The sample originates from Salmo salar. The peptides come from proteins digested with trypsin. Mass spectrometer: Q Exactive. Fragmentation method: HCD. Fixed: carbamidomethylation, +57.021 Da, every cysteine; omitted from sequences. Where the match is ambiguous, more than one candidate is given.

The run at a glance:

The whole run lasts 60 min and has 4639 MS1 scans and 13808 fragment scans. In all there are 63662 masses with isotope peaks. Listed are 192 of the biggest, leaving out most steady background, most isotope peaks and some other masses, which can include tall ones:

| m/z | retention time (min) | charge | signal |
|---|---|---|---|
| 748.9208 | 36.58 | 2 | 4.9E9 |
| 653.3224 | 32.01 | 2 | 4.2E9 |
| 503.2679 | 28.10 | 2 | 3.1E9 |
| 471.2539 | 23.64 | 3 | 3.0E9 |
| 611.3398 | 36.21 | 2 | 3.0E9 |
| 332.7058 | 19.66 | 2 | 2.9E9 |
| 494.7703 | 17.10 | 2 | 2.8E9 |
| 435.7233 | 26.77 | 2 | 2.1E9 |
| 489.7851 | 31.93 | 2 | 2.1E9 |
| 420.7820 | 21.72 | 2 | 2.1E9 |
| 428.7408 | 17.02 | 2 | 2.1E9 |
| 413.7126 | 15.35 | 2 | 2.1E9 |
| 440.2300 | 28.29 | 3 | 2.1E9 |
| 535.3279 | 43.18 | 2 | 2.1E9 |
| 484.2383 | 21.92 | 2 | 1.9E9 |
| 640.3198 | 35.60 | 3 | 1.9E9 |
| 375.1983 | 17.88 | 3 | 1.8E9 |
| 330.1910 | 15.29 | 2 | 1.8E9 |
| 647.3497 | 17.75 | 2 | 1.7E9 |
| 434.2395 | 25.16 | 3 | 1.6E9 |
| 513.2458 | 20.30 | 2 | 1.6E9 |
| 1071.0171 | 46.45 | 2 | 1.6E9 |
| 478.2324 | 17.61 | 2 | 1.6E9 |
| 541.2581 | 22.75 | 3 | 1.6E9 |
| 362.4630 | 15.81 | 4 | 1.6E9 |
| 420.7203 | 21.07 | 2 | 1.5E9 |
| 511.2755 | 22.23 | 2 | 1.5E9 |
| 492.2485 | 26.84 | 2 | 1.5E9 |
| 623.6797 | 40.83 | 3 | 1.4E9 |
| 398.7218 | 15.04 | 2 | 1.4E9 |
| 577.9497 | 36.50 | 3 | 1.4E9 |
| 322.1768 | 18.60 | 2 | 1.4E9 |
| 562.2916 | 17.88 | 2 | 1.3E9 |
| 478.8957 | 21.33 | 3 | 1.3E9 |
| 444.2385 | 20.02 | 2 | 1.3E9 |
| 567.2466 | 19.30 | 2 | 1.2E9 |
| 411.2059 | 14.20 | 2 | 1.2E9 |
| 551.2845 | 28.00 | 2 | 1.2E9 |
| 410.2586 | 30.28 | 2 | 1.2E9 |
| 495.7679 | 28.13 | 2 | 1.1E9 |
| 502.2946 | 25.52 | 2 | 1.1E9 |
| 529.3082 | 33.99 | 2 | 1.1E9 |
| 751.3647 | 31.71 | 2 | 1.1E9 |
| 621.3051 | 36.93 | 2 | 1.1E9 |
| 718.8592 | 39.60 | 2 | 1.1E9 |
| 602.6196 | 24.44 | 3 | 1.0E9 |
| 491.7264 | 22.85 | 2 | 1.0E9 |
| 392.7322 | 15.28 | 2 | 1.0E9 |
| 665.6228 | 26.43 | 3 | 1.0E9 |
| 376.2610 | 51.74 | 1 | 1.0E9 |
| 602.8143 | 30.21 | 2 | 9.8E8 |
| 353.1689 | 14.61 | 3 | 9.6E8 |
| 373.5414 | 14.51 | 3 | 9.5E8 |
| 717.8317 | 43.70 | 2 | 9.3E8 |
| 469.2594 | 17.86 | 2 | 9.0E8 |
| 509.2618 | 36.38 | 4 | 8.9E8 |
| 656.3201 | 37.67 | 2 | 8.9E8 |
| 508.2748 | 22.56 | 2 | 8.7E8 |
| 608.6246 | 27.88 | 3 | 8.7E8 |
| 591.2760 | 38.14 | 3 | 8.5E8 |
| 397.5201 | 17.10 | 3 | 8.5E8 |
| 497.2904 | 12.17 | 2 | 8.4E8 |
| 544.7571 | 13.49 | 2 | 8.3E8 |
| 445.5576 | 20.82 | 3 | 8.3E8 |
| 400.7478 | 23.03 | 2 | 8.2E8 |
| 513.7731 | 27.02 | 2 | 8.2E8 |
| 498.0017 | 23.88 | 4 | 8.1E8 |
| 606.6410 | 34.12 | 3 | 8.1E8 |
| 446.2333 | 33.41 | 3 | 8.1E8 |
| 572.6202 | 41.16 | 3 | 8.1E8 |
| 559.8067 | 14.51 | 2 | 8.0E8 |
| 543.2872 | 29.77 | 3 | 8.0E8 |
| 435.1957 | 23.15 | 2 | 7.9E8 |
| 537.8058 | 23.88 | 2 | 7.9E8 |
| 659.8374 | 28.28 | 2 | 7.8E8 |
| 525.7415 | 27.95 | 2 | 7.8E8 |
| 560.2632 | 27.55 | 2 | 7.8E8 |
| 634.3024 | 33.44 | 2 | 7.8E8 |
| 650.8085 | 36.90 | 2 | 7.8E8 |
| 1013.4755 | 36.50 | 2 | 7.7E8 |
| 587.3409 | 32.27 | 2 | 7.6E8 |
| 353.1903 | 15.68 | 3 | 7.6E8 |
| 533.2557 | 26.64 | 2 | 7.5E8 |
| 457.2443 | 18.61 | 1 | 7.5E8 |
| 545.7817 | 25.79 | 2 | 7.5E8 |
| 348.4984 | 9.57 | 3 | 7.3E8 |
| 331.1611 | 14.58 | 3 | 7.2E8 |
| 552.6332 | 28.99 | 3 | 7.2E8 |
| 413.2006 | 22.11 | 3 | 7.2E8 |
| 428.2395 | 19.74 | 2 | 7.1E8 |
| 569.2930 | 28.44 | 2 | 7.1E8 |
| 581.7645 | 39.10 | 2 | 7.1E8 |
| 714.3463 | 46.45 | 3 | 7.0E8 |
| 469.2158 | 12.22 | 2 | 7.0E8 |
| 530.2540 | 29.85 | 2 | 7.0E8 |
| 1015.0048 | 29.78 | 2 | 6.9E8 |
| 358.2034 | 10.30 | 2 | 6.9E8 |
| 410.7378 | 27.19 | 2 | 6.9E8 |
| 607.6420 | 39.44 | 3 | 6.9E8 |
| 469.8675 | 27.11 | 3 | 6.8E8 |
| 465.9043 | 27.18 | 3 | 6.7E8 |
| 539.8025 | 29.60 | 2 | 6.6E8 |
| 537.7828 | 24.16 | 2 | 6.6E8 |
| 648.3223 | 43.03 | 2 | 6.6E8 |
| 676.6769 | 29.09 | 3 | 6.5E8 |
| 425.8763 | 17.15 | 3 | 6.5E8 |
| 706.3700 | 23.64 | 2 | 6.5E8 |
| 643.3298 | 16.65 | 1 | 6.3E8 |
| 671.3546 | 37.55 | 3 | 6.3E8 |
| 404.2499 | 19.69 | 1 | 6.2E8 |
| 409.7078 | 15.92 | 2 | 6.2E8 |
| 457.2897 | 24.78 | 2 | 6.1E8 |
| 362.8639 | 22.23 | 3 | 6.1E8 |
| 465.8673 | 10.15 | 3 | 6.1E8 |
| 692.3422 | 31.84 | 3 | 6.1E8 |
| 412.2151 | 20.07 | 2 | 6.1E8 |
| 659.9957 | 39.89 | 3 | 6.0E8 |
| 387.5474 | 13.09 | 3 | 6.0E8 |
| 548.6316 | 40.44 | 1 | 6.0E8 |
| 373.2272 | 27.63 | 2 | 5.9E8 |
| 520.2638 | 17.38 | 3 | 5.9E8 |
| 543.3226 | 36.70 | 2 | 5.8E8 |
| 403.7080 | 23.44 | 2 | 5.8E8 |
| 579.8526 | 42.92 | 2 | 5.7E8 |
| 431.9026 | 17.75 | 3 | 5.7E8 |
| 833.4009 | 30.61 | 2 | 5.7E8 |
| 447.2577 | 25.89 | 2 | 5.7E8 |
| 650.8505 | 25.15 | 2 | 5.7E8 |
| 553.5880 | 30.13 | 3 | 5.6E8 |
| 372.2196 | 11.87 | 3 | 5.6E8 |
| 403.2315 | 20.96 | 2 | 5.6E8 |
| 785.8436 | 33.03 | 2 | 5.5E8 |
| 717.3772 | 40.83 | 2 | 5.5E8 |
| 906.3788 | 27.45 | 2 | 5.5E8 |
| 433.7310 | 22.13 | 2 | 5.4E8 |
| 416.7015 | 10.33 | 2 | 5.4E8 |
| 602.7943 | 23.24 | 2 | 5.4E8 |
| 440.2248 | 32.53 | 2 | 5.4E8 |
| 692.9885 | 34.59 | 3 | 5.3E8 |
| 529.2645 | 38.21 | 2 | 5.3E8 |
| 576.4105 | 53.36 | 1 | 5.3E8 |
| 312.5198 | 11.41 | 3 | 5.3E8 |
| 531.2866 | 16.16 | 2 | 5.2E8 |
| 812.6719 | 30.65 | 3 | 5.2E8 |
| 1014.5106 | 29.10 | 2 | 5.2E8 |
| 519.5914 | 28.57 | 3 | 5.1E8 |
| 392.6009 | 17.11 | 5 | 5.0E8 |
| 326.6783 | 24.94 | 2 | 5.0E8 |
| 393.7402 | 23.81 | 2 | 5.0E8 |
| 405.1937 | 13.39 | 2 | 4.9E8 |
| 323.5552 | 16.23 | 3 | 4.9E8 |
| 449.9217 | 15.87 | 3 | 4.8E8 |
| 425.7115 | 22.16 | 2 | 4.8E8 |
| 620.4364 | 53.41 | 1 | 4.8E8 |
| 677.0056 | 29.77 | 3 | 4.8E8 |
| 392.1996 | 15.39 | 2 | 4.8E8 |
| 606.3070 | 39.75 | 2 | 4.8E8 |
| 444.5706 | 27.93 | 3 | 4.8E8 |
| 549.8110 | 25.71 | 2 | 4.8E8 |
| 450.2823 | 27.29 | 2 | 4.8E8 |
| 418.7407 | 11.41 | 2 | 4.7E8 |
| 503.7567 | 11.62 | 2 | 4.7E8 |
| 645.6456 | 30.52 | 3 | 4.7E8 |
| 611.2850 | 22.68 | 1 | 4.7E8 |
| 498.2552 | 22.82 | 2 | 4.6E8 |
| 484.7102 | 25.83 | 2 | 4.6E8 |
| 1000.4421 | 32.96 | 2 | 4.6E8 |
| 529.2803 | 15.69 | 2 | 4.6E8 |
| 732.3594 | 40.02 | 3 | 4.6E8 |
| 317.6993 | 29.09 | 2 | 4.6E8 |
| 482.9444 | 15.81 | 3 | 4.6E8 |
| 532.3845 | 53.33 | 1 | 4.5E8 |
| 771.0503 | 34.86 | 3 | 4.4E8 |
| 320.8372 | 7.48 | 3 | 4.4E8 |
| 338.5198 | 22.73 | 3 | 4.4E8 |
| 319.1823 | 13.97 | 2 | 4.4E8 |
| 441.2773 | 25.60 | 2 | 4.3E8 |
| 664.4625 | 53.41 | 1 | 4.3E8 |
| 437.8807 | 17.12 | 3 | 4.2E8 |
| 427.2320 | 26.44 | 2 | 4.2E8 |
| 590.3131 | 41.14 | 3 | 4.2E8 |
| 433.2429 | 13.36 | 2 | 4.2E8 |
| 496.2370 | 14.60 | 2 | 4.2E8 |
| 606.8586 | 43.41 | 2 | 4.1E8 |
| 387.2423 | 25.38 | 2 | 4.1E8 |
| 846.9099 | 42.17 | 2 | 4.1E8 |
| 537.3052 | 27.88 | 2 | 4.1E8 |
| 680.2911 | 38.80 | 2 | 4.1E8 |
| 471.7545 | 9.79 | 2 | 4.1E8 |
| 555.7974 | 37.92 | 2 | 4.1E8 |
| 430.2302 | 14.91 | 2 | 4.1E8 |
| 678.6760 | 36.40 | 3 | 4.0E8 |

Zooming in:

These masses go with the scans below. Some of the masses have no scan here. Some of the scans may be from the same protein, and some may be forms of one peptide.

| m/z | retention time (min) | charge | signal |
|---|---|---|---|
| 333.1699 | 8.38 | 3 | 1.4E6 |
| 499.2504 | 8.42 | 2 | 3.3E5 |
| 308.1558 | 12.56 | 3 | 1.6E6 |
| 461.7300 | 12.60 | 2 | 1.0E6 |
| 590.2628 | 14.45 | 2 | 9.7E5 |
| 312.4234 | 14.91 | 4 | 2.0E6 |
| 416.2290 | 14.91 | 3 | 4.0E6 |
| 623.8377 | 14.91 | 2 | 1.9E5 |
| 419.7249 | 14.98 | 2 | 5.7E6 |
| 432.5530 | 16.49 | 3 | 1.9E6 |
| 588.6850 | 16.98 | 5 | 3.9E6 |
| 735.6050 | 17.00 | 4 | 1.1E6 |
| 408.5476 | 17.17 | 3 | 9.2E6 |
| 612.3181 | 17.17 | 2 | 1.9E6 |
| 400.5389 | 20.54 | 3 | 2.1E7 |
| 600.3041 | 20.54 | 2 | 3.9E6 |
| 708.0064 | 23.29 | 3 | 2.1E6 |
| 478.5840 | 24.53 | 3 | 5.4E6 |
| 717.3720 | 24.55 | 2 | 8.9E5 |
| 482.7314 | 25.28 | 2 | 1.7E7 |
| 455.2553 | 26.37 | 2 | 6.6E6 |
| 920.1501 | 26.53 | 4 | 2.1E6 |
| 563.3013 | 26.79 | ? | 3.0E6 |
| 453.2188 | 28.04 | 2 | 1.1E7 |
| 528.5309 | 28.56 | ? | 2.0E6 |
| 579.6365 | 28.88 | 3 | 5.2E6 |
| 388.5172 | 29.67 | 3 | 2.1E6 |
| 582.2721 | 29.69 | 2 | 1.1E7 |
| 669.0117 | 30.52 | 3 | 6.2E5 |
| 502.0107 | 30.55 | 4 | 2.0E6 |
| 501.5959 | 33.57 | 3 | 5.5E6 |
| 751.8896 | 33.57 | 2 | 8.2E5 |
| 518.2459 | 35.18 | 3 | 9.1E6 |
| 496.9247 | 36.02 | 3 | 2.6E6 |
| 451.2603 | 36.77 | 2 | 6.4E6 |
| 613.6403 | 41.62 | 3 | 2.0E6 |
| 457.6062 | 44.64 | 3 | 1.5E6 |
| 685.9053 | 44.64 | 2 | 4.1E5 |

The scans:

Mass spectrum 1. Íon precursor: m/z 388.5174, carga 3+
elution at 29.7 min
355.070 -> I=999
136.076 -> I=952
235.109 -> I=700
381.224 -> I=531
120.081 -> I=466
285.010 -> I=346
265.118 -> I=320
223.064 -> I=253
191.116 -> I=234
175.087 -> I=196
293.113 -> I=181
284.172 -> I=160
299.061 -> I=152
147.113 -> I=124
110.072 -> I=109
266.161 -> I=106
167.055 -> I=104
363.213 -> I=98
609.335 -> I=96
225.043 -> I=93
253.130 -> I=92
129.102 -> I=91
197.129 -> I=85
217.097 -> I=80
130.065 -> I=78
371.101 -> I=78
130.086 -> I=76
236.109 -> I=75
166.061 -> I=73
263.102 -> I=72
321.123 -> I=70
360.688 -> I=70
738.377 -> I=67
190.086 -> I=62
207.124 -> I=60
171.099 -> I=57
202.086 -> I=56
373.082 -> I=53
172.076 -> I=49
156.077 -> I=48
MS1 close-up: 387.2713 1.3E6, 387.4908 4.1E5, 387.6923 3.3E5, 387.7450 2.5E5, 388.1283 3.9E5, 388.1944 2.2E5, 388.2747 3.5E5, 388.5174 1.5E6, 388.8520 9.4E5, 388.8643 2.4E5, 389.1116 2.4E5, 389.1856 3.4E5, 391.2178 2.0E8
Fragment assignments: 147.113 y1; 284.172 y2; 381.224 y3; 191.116 y3^2; 609.335 y5; 738.377 y6; 263.102 b2; 129.102 y1-H2O; 130.086 y1-NH3; 266.161 y2-H2O; 363.213 y3-H2O; 360.688 y6-H2O^2; 235.109 a2; 265.118 internal-YE-CO; 293.113 internal-YE; 110.072 immonium H; 120.081 immonium F; 136.076 immonium Y
Peptide: DFYELDPHK
P(correct): 99%
Protein: Alpha-1,4 glucan phosphorylase (pygma, B5DG55)

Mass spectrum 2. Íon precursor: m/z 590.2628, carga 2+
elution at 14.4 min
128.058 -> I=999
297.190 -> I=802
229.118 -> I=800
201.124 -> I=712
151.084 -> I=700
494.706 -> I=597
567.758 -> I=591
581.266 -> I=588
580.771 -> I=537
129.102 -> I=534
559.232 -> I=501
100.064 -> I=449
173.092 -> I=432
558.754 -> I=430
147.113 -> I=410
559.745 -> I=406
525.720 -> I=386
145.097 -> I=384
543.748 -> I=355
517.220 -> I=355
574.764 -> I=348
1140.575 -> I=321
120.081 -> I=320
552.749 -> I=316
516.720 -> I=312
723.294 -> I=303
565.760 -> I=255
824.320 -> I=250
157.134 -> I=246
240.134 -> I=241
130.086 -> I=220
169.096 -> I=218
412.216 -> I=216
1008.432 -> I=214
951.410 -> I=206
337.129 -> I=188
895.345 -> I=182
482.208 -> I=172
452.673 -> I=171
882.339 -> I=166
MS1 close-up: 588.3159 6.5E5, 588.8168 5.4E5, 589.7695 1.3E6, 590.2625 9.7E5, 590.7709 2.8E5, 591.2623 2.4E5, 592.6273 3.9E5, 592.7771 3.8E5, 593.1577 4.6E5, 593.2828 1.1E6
Fragment assignments: 147.113 y1; 723.294 y7; 951.410 y9; 229.118 b2; 129.102 y1-H2O; 130.086 y1-NH3; 201.124 a2; 581.266 precursor-H2O^2
Peptide: VEEVDAM[Oxidation]DAGK
P(correct): 90%
Protein: Alpha-1,4 glucan phosphorylase (pygma, B5DG55)

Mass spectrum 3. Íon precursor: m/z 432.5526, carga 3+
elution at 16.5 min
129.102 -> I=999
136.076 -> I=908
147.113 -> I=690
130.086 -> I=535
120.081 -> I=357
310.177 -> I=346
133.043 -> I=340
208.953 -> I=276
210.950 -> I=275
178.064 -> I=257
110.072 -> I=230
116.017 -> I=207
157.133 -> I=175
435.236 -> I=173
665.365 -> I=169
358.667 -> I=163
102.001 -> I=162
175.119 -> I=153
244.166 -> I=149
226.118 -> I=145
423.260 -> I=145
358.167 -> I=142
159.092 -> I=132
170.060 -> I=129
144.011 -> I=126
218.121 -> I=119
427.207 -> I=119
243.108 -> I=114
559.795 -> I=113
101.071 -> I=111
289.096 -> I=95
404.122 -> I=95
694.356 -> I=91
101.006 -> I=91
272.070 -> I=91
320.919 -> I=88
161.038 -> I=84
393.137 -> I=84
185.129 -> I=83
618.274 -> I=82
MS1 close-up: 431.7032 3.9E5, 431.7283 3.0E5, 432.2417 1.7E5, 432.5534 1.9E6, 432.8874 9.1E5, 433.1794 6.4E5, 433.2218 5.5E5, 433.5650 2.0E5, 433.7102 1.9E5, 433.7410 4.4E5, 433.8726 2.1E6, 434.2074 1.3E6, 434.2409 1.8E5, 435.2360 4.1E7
Fragment assignments: 147.113 y1; 310.177 y2; 423.260 y3; 665.365 y5; 289.096 b2; 404.122 b3; 129.102 y1-H2O; 130.086 y1-NH3; 559.795 y9-NH3^2; 272.070 b2-NH3; 133.043 a1; 101.071 immonium Q; 136.076 immonium Y
Peptide: CQDKVNQLYK
P(correct): 99%
Protein: a variant or close relative of Alpha-1,4 glucan phosphorylase (pygma, B5DG55)

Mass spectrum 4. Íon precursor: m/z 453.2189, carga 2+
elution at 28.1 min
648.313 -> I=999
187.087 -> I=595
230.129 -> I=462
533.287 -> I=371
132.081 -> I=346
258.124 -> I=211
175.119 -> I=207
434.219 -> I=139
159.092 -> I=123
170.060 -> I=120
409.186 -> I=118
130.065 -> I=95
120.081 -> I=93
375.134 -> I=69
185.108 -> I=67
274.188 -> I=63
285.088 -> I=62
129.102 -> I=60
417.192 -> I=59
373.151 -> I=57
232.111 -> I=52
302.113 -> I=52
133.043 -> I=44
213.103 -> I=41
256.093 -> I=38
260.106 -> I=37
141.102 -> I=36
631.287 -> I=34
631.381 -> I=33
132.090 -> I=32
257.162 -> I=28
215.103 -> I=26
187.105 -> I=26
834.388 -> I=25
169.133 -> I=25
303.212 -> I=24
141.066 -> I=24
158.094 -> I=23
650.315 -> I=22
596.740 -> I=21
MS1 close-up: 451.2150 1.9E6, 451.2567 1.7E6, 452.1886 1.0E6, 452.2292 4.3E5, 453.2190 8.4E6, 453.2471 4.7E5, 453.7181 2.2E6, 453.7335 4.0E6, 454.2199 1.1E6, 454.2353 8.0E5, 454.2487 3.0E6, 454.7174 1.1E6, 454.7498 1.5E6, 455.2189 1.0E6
Fragment assignments: 175.119 y1; 274.188 y2; 434.219 y3; 533.287 y4; 648.313 y5; 834.388 y6; 258.124 b2; 373.151 b3; 158.094 y1-NH3; 257.162 y2-NH3; 417.192 y3-NH3; 631.287 y5-NH3; 409.186 y6-NH3^2; 230.129 a2; 215.103 internal-DV; 232.111 internal-VC-CO; 260.106 internal-VC; 302.113 internal-WD; 375.134 internal-DVC; 133.043 immonium C(cam); 159.092 immonium W
Peptide: AWDVCVR
P(correct): 99%
Protein: Alpha-1,4 glucan phosphorylase (pygma, B5DG55)

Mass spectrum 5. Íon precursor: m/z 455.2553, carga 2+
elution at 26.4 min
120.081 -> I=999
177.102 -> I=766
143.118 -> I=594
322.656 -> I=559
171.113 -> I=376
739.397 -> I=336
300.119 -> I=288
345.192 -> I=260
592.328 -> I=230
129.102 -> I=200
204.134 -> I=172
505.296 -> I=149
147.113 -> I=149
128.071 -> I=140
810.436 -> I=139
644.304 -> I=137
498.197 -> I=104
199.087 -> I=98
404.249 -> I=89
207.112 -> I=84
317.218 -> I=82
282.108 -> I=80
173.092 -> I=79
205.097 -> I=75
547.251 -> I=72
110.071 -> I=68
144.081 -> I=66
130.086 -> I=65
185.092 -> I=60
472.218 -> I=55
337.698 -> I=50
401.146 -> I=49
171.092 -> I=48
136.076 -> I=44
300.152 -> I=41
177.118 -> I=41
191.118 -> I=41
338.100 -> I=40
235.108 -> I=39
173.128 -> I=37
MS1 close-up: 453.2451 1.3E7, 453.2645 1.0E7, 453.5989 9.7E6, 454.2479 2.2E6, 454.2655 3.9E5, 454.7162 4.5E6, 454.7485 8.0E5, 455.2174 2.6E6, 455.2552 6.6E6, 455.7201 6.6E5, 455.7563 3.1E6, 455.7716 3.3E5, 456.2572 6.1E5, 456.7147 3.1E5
Fragment assignments: 147.113 y1; 204.134 y2; 317.218 y3; 404.249 y4; 505.296 y5; 592.328 y6; 739.397 y7; 810.436 y8; 171.113 b2; 129.102 y1-H2O; 130.086 y1-NH3; 143.118 a2; 207.112 internal-FS-CO; 235.108 internal-FS; 120.081 immonium F
Peptide: VAFSTSLGK
P(correct): 99%
Protein: Complement C1q-like protein 2 (LOC106568124, A0A1S3LRM2)

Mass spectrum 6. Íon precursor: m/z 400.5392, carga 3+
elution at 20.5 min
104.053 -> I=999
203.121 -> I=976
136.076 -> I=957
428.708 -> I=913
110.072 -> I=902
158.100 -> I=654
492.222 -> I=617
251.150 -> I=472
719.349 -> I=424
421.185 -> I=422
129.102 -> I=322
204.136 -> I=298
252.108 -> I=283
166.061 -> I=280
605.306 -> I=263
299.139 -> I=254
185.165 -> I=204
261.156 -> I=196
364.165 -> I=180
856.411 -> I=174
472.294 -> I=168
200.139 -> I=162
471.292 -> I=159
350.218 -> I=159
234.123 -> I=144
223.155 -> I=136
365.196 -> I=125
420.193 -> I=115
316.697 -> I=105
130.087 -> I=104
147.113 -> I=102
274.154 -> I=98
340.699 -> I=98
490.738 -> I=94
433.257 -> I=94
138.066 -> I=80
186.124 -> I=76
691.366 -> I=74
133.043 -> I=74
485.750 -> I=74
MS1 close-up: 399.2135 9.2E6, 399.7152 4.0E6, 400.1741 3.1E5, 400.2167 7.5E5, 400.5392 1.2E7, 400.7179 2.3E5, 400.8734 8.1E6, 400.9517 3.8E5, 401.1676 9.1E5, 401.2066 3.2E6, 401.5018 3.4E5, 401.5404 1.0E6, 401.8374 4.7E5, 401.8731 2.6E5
Fragment assignments: 147.113 y1; 204.136 y2; 364.165 y3; 421.185 y4; 492.222 y5; 605.306 y6; 719.349 y7; 856.411 y8; 428.708 y8^2; 129.102 y1-H2O; 130.087 y1-NH3; 186.124 y2-H2O; 420.193 y8-NH3^2; 691.366 b6-NH3; 203.121 a2; 223.155 internal-IH-CO; 251.150 internal-IH; 252.108 internal-HN; 350.218 internal-VIH; 104.053 immonium M; 110.072 immonium H; 133.043 immonium C(cam)
Peptide: MVIHNIAGCGK
P(correct): 99%
Protein: Alpha-1,4 glucan phosphorylase (pygma, B5DG55)

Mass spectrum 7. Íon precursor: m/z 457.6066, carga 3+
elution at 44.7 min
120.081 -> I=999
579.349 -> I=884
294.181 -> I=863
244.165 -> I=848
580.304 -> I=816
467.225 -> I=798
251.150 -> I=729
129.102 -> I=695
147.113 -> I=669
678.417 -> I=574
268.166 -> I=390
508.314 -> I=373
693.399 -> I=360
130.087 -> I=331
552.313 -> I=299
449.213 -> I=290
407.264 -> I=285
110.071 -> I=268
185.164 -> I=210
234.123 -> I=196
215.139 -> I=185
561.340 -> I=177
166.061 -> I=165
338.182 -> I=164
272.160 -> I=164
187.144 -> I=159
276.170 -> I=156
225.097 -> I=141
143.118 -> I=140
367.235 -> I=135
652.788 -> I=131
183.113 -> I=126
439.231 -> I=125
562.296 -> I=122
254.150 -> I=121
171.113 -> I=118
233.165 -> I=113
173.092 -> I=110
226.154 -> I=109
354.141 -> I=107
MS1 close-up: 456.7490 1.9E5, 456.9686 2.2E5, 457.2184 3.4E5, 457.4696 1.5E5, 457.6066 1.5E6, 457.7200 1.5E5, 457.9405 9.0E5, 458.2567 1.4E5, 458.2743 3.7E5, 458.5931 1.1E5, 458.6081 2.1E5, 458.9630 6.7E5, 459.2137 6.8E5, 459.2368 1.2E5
Fragment assignments: 147.113 y1; 294.181 y2; 407.264 y3; 508.314 y4; 579.349 y5; 678.417 y6; 251.150 b2; 338.182 b3; 467.225 b4; 580.304 b5; 693.399 b6; 129.102 y1-H2O; 130.087 y1-NH3; 276.170 y2-H2O; 561.340 y5-H2O; 449.213 b4-H2O; 562.296 b5-H2O; 439.231 a4; 552.313 a5; 143.118 internal-VA-CO; 171.113 internal-VA; 173.092 internal-AT; 187.144 internal-TL-CO; 215.139 internal-TL; 225.097 internal-HS; 254.150 internal-VAT-H2O; 272.160 internal-VAT; 354.141 internal-HSE; 110.071 immonium H; 120.081 immonium F
Peptide: IHSEILVATLFK
P(correct): 99%
Protein: Alpha-1,4 glucan phosphorylase (pygma, B5DG55)

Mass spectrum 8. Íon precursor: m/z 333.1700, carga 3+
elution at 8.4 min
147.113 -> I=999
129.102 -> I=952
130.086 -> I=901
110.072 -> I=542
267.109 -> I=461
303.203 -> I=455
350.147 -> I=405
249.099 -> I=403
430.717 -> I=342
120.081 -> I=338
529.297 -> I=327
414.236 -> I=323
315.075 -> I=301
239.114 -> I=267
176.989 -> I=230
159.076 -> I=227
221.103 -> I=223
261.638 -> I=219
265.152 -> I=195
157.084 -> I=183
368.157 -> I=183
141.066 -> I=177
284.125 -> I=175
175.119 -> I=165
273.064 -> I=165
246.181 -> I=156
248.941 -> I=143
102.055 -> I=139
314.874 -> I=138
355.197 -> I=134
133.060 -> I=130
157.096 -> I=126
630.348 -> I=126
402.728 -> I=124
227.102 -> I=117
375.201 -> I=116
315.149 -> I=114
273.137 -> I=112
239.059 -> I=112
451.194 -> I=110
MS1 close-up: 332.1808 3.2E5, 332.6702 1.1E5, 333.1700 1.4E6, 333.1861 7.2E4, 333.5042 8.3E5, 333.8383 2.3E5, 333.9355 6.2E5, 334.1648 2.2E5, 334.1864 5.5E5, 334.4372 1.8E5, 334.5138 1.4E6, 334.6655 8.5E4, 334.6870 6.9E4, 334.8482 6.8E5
Fragment assignments: 147.113 y1; 246.181 y2; 303.203 y3; 529.297 y5; 265.152 y5^2; 630.348 y6; 368.157 b3; 129.102 y1-H2O; 130.086 y1-NH3; 414.236 y4-H2O; 375.201 y7-H2O^2; 350.147 b3-H2O; 451.194 b4-H2O; 157.096 internal-GV; 221.103 internal-HT-H2O; 227.102 internal-PE; 239.114 internal-HT; 249.099 internal-EH-H2O; 267.109 internal-EH; 284.125 internal-PEG; 102.055 immonium E; 110.072 immonium H
Peptide: TEHTPEGVK
P(correct): 99%
Protein: Alpha-1,4 glucan phosphorylase (pygma, B5DG55)

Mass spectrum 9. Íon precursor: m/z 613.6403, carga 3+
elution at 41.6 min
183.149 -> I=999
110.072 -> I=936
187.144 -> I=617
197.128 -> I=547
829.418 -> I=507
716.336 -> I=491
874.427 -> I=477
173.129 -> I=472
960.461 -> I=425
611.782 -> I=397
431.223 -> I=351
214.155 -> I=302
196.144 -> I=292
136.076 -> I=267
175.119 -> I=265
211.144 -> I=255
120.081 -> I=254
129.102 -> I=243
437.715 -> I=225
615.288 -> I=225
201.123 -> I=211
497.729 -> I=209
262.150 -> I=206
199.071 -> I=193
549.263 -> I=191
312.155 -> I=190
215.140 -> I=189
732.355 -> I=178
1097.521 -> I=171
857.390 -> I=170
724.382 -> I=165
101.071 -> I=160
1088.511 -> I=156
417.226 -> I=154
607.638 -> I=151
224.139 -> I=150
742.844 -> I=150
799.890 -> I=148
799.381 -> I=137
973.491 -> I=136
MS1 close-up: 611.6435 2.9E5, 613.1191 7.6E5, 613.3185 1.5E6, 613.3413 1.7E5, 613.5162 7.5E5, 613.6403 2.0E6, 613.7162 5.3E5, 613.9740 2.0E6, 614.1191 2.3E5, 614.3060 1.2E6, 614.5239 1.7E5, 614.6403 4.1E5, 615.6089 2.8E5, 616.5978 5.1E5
Fragment assignments: 175.119 y1; 615.288 y4; 716.336 y5; 829.418 y6; 960.461 y7; 1097.521 y8; 549.263 y8^2; 742.844 y11^2; 799.381 y12^2; 224.139 b2-H2O; 724.382 b6-H2O; 431.223 b7-H2O^2; 101.071 a1; 214.155 a2; 607.638 precursor-H2O^3; 187.144 internal-IT-CO; 197.128 internal-IT-H2O; 215.140 internal-IT; 110.072 immonium H; 136.076 immonium Y; 799.890 y12^2+i
Peptide: QLLNCLHMITYYNR
P(correct): 99%
Protein: Alpha-1,4 glucan phosphorylase (pygma, B5DG55)

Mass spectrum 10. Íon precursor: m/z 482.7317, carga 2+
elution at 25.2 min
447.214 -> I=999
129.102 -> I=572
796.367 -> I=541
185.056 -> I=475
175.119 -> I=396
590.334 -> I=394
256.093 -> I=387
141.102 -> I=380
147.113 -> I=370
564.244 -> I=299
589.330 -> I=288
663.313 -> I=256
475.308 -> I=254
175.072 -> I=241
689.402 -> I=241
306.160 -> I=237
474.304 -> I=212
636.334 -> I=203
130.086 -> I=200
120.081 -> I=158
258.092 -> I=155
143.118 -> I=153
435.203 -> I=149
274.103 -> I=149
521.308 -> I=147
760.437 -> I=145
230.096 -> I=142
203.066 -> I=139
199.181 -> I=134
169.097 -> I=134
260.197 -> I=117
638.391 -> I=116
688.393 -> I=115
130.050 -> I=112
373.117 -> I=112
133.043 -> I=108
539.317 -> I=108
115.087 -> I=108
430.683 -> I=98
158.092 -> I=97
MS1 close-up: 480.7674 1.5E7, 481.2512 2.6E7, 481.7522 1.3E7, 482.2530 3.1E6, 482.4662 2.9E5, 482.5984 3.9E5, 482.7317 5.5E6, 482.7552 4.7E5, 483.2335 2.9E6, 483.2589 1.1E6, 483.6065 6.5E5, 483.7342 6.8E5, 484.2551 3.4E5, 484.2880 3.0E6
Fragment assignments: 147.113 y1; 260.197 y2; 521.308 y4; 636.334 y5; 796.367 y6; 447.214 y7^2; 169.097 b2; 129.102 y1-H2O; 130.086 y1-NH3; 141.102 a2; 373.117 internal-PCD; 120.081 immonium F; 133.043 immonium C(cam)
Peptide: APCDFNLK
P(correct): 99%
Protein: Alpha-1,4 glucan phosphorylase (pygma, B5DG55)

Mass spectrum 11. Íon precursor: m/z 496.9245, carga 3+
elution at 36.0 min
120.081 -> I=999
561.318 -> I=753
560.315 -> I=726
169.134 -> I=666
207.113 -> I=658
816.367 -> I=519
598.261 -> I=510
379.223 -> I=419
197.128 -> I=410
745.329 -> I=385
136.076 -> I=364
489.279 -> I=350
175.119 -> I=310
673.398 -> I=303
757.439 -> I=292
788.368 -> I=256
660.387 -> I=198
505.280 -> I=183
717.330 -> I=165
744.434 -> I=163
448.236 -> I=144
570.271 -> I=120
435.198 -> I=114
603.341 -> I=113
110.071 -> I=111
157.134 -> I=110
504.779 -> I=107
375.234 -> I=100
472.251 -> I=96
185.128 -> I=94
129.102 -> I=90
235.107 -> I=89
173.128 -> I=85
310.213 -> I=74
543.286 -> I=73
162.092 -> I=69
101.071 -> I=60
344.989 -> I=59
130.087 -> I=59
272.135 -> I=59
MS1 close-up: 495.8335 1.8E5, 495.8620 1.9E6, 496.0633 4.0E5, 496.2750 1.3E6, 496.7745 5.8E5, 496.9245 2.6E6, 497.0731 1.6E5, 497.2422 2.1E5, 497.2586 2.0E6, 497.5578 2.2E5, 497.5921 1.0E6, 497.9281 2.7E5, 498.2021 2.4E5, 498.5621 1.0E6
Fragment assignments: 175.119 y1; 375.234 y3; 489.279 y4; 560.315 y5; 673.398 y6; 744.434 y7; 272.135 b2; 435.198 b3; 598.261 b4; 745.329 b5; 816.367 b6; 472.251 y4-NH3; 543.286 y5-NH3; 717.330 a5; 788.368 a6; 157.134 internal-AL-CO; 185.128 internal-AL; 120.081 immonium F; 136.076 immonium Y
Peptide: RDYYFALANTVR
P(correct): 99%
Protein: Alpha-1,4 glucan phosphorylase (pygma, B5DG55)

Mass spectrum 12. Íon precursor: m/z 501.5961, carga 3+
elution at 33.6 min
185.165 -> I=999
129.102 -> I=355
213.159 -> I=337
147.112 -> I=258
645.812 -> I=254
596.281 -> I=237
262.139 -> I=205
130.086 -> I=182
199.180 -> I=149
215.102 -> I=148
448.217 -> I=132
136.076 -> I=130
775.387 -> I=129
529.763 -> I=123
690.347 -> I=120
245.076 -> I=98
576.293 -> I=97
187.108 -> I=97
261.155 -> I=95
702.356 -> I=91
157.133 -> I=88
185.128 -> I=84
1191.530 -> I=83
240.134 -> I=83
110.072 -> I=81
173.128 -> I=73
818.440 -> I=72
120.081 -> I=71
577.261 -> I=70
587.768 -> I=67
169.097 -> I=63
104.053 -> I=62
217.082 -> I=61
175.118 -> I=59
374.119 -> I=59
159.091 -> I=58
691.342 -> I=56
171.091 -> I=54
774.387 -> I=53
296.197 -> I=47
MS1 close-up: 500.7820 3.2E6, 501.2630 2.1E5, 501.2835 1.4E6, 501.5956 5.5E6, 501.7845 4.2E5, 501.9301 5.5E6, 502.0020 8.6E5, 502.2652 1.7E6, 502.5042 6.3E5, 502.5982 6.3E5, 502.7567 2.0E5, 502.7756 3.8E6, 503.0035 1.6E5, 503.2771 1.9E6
Fragment assignments: 147.112 y1; 262.139 y2; 448.217 y3; 577.261 y4; 690.347 y5; 818.440 y6; 596.281 y9^2; 645.812 y10^2; 702.356 y11^2; 213.159 b2; 129.102 y1-H2O; 130.086 y1-NH3; 529.763 y8-H2O^2; 587.768 y9-NH3^2; 185.165 a2; 187.108 internal-VD-CO; 215.102 internal-VD; 217.082 internal-DE-CO; 245.076 internal-DE; 374.119 internal-DEE; 159.091 immonium W
Peptide: VLVDEEKLEWDK
P(correct): 99%
Protein: Alpha-1,4 glucan phosphorylase (pygma, B5DG55)

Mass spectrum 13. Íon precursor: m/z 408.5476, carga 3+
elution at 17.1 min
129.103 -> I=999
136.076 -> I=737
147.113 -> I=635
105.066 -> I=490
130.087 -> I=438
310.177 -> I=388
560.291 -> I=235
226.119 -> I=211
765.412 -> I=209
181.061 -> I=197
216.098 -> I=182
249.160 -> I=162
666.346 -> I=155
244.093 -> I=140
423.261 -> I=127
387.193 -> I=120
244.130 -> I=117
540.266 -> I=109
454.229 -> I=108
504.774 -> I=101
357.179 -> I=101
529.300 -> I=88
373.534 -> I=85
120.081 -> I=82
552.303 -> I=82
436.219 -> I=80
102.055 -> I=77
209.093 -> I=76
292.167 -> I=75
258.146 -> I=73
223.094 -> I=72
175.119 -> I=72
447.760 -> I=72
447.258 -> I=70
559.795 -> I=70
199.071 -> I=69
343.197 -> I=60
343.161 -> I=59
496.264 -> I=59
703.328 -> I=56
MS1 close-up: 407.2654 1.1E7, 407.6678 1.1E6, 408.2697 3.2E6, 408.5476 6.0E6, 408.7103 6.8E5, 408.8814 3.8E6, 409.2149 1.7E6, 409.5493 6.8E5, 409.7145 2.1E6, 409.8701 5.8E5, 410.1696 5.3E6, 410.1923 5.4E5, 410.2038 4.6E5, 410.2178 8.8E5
Fragment assignments: 147.113 y1; 310.177 y2; 423.261 y3; 552.303 y4; 666.346 y5; 765.412 y6; 447.258 y7^2; 504.774 y8^2; 216.098 b2; 129.103 y1-H2O; 130.087 y1-NH3; 292.167 y2-H2O; 496.264 y8-NH3^2; 559.795 y9-H2O^2; 560.291 y9-NH3^2; 199.071 b2-NH3; 244.093 internal-QD; 244.130 internal-DK; 343.161 internal-VNE; 343.197 internal-DKV; 357.179 internal-NEL; 102.055 immonium E; 136.076 immonium Y; 447.760 y7^2+i
Peptide: SQDKVNELYK
P(correct): 99%
Protein: Alpha-1,4 glucan phosphorylase (pygma, B5DG55)

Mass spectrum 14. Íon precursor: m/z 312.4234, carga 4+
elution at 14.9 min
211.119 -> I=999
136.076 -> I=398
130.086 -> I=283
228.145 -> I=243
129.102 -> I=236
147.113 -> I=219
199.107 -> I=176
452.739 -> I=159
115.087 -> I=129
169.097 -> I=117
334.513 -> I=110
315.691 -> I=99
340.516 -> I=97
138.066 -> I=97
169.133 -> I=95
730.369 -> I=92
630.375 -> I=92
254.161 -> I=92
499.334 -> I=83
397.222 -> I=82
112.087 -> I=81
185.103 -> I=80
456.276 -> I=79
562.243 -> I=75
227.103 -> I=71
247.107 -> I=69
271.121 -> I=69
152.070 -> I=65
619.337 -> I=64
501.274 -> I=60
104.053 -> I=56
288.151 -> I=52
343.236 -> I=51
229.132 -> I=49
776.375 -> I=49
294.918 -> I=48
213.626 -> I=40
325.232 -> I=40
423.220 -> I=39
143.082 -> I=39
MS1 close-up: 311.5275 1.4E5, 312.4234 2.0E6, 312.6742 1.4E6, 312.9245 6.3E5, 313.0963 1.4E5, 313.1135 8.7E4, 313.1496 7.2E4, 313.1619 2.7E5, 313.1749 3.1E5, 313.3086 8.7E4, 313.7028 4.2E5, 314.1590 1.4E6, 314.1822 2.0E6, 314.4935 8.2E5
Fragment assignments: 147.113 y1; 343.236 y3; 499.334 y4; 630.375 y5; 315.691 y5^2; 397.222 y6^2; 340.516 y8^3; 228.145 b2; 129.102 y1-H2O; 130.086 y1-NH3; 452.739 y7-H2O^2; 211.119 b2-NH3; 199.107 internal-PE-CO; 227.103 internal-PE; 254.161 internal-RP; 288.151 internal-MR; 104.053 immonium M; 112.087 immonium R-NH3; 136.076 immonium Y
Peptide: ARPEYMRPVK
P(correct): 99%
Protein: Alpha-1,4 glucan phosphorylase (pygma, B5DG55)

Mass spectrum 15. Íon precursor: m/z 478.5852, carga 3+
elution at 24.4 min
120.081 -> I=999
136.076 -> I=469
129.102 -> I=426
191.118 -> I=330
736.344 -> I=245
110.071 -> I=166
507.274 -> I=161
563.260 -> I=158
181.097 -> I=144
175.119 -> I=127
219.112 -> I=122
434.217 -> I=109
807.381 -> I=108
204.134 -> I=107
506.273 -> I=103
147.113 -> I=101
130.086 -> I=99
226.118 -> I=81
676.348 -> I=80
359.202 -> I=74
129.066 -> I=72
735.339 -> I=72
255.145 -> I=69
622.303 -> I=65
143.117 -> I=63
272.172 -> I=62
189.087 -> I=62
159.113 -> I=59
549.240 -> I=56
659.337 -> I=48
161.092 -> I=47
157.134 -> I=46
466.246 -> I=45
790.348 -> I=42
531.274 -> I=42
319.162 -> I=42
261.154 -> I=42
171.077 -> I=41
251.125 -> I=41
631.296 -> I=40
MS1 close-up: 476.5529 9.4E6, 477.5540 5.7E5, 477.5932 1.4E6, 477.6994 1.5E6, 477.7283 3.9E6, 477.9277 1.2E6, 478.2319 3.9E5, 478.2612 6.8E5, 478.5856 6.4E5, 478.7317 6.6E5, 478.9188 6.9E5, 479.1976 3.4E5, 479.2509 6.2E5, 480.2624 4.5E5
Fragment assignments: 175.119 y1; 434.217 y3; 563.260 y4; 676.348 y5; 189.087 b2; 531.274 b5; 659.337 b6; 171.077 b2-H2O; 161.092 a2
Peptide: TSVKDQVIEMQR
P(correct): 90%
Protein: Fibrinogen alpha chain isoform X1 (fga, A0A1S3SBW9)

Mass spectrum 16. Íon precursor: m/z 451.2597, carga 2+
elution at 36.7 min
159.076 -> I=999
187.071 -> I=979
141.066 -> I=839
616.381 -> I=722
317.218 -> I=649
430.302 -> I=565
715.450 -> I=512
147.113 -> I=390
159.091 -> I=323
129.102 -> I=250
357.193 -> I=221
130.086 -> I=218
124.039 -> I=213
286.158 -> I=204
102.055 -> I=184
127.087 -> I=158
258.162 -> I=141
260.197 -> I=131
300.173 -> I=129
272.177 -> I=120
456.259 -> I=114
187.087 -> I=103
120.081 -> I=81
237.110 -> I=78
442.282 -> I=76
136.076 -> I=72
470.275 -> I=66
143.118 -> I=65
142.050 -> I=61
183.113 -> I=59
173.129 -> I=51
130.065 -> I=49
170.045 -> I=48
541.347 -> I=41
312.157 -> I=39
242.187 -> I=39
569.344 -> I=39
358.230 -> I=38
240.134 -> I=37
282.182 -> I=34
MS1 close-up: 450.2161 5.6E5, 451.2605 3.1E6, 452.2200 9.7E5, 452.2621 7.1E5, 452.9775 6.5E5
Fragment assignments: 147.113 y1; 260.197 y2; 317.218 y3; 430.302 y4; 616.381 y5; 715.450 y6; 358.230 y6^2; 187.071 b2; 129.102 y1-H2O; 130.086 y1-NH3; 242.187 y2-H2O; 159.076 a2; 272.177 internal-WL-CO; 300.173 internal-WL; 357.193 internal-WLG; 456.259 internal-VWLG; 470.275 internal-WLGL; 102.055 immonium E; 159.091 immonium W
Peptide: GEVWLGLK
P(correct): 99%
Protein: Fibrinogen alpha chain isoform X1 (fga, A0A1S3SBW9)

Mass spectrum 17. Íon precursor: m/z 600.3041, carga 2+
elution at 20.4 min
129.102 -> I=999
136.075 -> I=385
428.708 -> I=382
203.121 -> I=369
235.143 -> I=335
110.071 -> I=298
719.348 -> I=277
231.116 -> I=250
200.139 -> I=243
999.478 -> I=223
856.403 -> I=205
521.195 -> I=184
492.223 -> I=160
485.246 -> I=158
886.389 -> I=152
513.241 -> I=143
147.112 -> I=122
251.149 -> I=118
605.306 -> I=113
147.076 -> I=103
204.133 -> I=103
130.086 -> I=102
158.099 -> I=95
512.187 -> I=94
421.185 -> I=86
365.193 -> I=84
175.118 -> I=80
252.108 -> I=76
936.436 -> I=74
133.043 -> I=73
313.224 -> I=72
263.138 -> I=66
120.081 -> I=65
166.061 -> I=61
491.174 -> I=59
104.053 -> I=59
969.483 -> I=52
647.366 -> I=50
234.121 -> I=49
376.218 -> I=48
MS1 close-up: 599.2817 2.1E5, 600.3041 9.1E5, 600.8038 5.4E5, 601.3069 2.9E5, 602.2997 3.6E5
The same neutral mass as scan 6, in a different charge state and at about the same time. The peaks in common include scan 6's y1, y2, y4, y5, y6, y7, y8 and y8^2.
Fragment assignments: 147.112 y1; 204.133 y2; 421.185 y4; 492.223 y5; 605.306 y6; 719.348 y7; 856.403 y8; 428.708 y8^2; 969.483 y9; 485.246 y9^2; 231.116 b2; 129.102 y1-H2O; 130.086 y1-NH3; 203.121 a2; 251.149 internal-IH; 252.108 internal-HN; 365.193 internal-IHN; 104.053 immonium M; 110.071 immonium H; 133.043 immonium C(cam)
Peptide: MVIHNIAGCGK
P(correct): 99%
Protein: Alpha-1,4 glucan phosphorylase (pygma, B5DG55)

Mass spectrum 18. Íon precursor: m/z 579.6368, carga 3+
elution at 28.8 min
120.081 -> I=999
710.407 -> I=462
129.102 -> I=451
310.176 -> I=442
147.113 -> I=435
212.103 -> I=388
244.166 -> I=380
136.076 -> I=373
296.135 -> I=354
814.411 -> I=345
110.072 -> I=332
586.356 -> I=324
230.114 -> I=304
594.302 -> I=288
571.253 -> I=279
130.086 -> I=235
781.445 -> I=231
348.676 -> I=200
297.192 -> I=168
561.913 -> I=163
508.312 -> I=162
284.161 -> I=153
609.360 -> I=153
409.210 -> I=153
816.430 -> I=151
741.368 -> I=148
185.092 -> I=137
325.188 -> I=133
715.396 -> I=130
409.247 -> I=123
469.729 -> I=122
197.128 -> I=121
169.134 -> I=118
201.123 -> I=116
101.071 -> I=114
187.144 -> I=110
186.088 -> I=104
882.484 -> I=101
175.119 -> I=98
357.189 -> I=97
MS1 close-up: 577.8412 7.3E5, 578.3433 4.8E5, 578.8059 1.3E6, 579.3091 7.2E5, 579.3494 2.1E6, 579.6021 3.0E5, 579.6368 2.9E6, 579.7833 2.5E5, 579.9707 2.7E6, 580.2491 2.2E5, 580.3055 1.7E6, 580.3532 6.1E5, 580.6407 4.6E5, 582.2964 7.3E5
Fragment assignments: 147.113 y1; 310.176 y2; 409.247 y3; 508.312 y4; 609.360 y5; 710.407 y6; 781.445 y7; 882.484 y8; 296.135 b3; 594.302 b6; 741.368 b7; 129.102 y1-H2O; 130.086 y1-NH3; 469.729 b9-H2O^2; 186.088 internal-GQ; 201.123 internal-TV; 101.071 immonium Q; 110.072 immonium H; 120.081 immonium F; 136.076 immonium Y
Peptide: TGHLGQFNTATTVVYK
P(correct): 99%
Protein: Complement C1q-like protein 2 (LOC106568124, A0A1S3LRM2)

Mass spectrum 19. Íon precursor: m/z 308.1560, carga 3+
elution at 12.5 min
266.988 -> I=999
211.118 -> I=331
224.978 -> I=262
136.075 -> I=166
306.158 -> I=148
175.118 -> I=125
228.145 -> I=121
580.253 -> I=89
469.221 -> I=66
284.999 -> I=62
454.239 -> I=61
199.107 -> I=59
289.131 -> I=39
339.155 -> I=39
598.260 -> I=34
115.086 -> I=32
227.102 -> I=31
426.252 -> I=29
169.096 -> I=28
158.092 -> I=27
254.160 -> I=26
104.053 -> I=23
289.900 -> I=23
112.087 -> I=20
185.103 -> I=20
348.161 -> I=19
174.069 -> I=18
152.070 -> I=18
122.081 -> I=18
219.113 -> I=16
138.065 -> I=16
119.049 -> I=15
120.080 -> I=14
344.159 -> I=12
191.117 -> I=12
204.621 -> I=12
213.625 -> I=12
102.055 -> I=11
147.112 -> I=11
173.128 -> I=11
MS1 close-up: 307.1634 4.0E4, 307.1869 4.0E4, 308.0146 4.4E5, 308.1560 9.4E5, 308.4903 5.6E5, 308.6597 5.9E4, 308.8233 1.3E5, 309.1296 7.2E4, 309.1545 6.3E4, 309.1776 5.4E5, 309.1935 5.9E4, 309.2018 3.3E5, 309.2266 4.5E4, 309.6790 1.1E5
Compared with scan 14, the neutral mass is about 324.22 Da lighter. Recurring here: scan 14's b2. Moved by the same mass: scan 14's y4 to 175.118 (y1 here), y5 to 306.158 (y2 here).
Fragment assignments: 175.118 y1; 306.158 y2; 469.221 y3; 598.260 y4; 348.161 y5^2; 228.145 b2; 454.239 b4; 158.092 y1-NH3; 289.131 y2-NH3; 580.253 y4-H2O; 339.155 y5-H2O^2; 211.118 b2-NH3; 199.107 internal-PE-CO; 227.102 internal-PE; 254.160 internal-RP; 102.055 immonium E; 104.053 immonium M; 112.087 immonium R-NH3; 136.075 immonium Y
Peptide: ARPEYMR
P(correct): 99%
Protein: Alpha-1,4 glucan phosphorylase (pygma, B5DG55)

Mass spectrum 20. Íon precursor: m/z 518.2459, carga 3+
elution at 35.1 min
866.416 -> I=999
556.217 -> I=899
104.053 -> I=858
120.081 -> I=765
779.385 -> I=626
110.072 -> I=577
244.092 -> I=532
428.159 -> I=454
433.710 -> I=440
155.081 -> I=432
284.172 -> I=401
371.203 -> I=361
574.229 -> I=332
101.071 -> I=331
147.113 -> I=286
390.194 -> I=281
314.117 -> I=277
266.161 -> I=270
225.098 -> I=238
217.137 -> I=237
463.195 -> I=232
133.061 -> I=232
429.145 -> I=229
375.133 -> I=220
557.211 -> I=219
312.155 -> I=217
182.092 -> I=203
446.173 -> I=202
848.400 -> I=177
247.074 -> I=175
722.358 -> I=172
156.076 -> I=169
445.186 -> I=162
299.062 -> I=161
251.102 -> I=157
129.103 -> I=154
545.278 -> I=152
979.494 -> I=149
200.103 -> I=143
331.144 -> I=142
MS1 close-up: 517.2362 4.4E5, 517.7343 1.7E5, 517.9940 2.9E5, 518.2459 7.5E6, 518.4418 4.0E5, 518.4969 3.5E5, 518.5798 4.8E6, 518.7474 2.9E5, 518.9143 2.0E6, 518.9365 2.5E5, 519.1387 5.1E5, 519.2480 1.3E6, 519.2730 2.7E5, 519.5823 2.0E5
Fragment assignments: 147.113 y1; 284.172 y2; 371.203 y3; 722.358 y6; 779.385 y7; 390.194 y7^2; 866.416 y8; 433.710 y8^2; 979.494 y9; 200.103 b2; 331.144 b3; 446.173 b4; 574.229 b5; 129.103 y1-H2O; 266.161 y2-H2O; 848.400 y8-H2O; 545.278 y10-H2O^2; 182.092 b2-H2O; 314.117 b3-NH3; 428.159 b4-H2O; 429.145 b4-NH3; 556.217 b5-H2O; 101.071 a1; 225.098 internal-SH; 244.092 internal-DQ; 247.074 internal-MD; 375.133 internal-MDQ; 104.053 immonium M; 110.072 immonium H; 120.081 immonium F
Peptide: QAMDQISGGFFSHK
P(correct): 99%
Protein: Alpha-1,4 glucan phosphorylase (pygma, B5DG55)

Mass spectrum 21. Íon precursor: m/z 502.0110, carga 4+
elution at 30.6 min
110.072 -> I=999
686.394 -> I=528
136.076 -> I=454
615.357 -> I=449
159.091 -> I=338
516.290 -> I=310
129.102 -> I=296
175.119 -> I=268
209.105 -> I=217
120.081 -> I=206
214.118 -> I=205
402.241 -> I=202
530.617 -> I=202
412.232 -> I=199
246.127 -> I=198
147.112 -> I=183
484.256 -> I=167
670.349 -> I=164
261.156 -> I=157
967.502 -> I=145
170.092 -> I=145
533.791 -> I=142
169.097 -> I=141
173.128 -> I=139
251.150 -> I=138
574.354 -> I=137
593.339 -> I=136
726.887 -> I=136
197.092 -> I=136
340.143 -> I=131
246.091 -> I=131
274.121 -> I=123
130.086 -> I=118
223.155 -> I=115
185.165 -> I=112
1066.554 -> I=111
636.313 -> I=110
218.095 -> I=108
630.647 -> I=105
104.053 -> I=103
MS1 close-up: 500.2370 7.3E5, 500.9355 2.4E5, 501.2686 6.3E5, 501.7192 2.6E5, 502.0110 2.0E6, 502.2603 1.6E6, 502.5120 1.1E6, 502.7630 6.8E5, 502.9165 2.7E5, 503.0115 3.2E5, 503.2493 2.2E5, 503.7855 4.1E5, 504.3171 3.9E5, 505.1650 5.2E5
Fragment assignments: 175.119 y1; 402.241 y4; 516.290 y5; 615.357 y6; 686.394 y7; 412.232 y8^2; 967.502 y10; 484.256 y10^2; 533.791 y11^2; 670.349 y13^2; 726.887 y14^2; 530.617 y15^3; 214.118 b2; 197.092 b2-NH3; 209.105 internal-AH; 218.095 internal-NM-CO; 223.155 internal-HL-CO; 246.091 internal-NM; 246.127 internal-LC-CO; 251.150 internal-HL; 274.121 internal-LC; 340.143 internal-MAH; 104.053 immonium M; 110.072 immonium H
Peptide: VNMAHLCIVGSHAVNGVAR
P(correct): 99%
Protein: a variant or close relative of Alpha-1,4 glucan phosphorylase (pygma, B5DG55)

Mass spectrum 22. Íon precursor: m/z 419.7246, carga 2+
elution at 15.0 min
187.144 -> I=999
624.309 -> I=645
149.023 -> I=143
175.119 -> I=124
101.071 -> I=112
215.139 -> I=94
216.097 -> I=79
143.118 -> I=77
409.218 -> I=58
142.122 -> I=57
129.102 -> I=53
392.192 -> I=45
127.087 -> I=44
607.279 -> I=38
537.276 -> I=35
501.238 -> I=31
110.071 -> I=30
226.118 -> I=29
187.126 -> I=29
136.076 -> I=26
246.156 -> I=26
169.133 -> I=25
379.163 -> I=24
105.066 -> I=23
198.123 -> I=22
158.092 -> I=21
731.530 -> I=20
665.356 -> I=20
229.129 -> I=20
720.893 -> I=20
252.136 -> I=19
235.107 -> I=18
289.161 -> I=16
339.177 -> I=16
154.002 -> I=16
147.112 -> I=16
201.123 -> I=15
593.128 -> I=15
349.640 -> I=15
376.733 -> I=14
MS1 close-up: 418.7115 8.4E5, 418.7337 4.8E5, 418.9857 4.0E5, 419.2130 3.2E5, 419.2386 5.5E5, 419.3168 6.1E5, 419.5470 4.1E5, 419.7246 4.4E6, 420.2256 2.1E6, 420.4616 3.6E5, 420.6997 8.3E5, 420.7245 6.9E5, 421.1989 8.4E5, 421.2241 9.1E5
Fragment assignments: 175.119 y1; 246.156 y2; 409.218 y3; 537.276 y4; 624.309 y5; 215.139 b2; 158.092 y1-NH3; 229.129 y2-NH3; 392.192 y3-NH3; 607.279 y5-NH3; 187.144 a2; 201.123 internal-IS; 216.097 internal-SQ; 235.107 internal-YA; 379.163 internal-SQY; 101.071 immonium Q; 136.076 immonium Y
Peptide: TISQYAR
P(correct): 99%
Protein: Alpha-1,4 glucan phosphorylase (pygma, B5DG55)

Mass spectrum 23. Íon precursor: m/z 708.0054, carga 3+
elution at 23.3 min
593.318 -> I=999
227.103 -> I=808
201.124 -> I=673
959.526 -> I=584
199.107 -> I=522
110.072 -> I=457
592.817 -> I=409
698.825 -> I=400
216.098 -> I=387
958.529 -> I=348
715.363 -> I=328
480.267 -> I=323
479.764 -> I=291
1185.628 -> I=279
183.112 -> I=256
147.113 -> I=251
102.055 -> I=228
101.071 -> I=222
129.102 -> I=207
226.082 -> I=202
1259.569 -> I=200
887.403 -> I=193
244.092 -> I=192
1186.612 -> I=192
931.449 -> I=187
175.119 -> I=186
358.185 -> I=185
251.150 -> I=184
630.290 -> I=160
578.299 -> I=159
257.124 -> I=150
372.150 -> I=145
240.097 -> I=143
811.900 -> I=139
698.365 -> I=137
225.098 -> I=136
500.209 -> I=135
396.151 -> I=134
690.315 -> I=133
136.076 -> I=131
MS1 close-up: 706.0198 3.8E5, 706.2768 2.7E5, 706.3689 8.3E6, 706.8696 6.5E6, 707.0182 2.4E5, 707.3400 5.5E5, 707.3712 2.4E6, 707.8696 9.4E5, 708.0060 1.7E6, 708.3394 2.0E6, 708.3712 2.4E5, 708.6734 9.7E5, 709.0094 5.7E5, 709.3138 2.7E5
Fragment assignments: 175.119 y1; 578.299 y4; 715.363 y5; 358.185 y5^2; 887.403 y7; 1259.569 y11; 630.290 y11^2; 698.825 y12^2; 811.900 y14^2; 244.092 b2; 372.150 b3; 500.209 b4; 931.449 y16-NH3^2; 226.082 b2-H2O; 216.098 a2; 101.071 immonium Q; 102.055 immonium E; 110.072 immonium H
Peptide: NEQQIIHSGEVGDHQQFR
P(correct): 99%
Protein: Complement C1q-like protein 2 (LOC106568124, A0A1S3LRM2)

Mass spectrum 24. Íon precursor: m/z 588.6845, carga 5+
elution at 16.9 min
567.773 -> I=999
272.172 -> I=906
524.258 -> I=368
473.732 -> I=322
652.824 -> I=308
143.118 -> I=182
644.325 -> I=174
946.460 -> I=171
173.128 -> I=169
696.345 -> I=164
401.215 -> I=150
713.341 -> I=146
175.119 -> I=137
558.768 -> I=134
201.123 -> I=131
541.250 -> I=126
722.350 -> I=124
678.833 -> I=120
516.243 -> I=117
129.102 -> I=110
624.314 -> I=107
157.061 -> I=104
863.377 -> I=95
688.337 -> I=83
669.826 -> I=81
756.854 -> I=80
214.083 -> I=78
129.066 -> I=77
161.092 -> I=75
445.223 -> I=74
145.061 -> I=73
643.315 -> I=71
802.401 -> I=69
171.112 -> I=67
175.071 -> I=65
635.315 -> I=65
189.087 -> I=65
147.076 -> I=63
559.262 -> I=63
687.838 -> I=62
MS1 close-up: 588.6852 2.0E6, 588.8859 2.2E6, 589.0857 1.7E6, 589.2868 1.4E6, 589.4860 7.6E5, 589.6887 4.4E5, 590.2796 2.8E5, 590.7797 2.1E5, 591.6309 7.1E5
Fragment assignments: 175.119 y1; 272.172 y2; 401.215 y3; 516.243 y4; 802.401 y7; 445.223 y8^2; 946.460 y9; 473.732 y9^2; 524.258 y10^2; 567.773 y11^2; 624.314 y12^2; 652.824 y13^2; 696.345 y14^2; 201.123 b2; 643.315 b6; 687.838 b14^2; 713.341 b23^3; 558.768 y11-H2O^2; 559.262 y11-NH3^2; 635.315 b13-H2O^2; 678.833 b14-H2O^2; 722.350 b15-H2O^2; 173.128 a2; 143.118 internal-GL-CO; 145.061 internal-SG; 147.076 internal-SS-CO; 157.061 internal-SS-H2O; 161.092 internal-ST-CO; 171.112 internal-GL; 175.071 internal-SS; 189.087 internal-ST; 688.337 b14^2+i
Peptide: VTGTHFKPSTSGSSSSSGLSTGSGTKDEPR
P(correct): 99%
Protein: Fibrinogen alpha chain isoform X1 (fga, A0A1S3SBW9)

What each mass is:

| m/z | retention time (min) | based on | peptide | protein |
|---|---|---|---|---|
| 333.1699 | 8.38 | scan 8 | TEHTPEGVK | pygma |
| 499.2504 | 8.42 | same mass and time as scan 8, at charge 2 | TEHTPEGVK | pygma |
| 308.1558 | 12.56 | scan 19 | ARPEYMR | pygma |
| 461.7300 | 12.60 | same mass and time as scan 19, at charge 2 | ARPEYMR | pygma |
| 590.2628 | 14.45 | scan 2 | VEEVDAM[Oxidation]DAGK | pygma |
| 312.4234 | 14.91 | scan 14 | ARPEYMRPVK | pygma |
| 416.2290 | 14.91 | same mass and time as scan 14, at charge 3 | ARPEYMRPVK | pygma |
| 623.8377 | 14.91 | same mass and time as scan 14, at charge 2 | ARPEYMRPVK | pygma |
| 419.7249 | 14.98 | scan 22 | TISQYAR | pygma |
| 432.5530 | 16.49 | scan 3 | CQDKVNQLYK | a variant or close relative of pygma |
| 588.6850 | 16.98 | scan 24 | VTGTHFKPSTSGSSSSSGLSTGSGTKDEPR | fga |
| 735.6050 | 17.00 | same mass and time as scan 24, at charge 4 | VTGTHFKPSTSGSSSSSGLSTGSGTKDEPR | fga |
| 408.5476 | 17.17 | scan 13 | SQDKVNELYK | pygma |
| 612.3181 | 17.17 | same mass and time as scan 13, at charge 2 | SQDKVNELYK | pygma |
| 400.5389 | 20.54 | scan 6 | MVIHNIAGCGK | pygma |
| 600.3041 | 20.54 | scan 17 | MVIHNIAGCGK | pygma |
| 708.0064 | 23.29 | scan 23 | NEQQIIHSGEVGDHQQFR | Complement C1q-like protein 2 (A0A1S3LRM2) |
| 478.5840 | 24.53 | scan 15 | TSVKDQVIEMQR | fga |
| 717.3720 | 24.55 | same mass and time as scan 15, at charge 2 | TSVKDQVIEMQR | fga |
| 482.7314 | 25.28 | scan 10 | APCDFNLK | pygma |
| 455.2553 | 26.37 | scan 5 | VAFSTSLGK | Complement C1q-like protein 2 (A0A1S3LRM2) |
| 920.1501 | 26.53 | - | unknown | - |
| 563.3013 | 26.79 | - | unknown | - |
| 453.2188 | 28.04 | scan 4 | AWDVCVR | pygma |
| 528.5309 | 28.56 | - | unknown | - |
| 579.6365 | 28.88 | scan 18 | TGHLGQFNTATTVVYK | Complement C1q-like protein 2 (A0A1S3LRM2) |
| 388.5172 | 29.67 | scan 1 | DFYELDPHK | pygma |
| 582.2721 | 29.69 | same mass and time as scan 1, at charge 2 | DFYELDPHK | pygma |
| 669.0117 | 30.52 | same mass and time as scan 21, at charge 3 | VNMAHLCIVGSHAVNGVAR | a variant or close relative of pygma |
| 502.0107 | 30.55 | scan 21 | VNMAHLCIVGSHAVNGVAR | a variant or close relative of pygma |
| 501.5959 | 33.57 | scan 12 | VLVDEEKLEWDK | pygma |
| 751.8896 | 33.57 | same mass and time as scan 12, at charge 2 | VLVDEEKLEWDK | pygma |
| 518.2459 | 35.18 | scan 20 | QAMDQISGGFFSHK | pygma |
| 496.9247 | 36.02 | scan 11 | RDYYFALANTVR | pygma |
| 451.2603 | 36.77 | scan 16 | GEVWLGLK | fga |
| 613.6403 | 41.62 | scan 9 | QLLNCLHMITYYNR | pygma |
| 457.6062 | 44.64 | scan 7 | IHSEILVATLFK | pygma |
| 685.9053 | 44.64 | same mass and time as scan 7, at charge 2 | IHSEILVATLFK | pygma |

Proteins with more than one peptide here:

- Scans 1, 2, 3, 4, 6, 7, 8, 9, 10, 11, 12, 13, 14, 17, 19, 20, 21 and 22: 17 peptides of Alpha-1,4 glucan phosphorylase (pygma, B5DG55) or of its close relatives.
- Scans 5, 18 and 23: 3 peptides of Complement C1q-like protein 2 (LOC106568124, A0A1S3LRM2). These scans cover residues 135-159 and 206-223 of its 267 residues.
- Scans 15, 16 and 24: 3 peptides of Fibrinogen alpha chain isoform X1 (fga, A0A1S3SBW9). These scans cover residues 154-165, 274-303 and 572-579 of its 740 residues.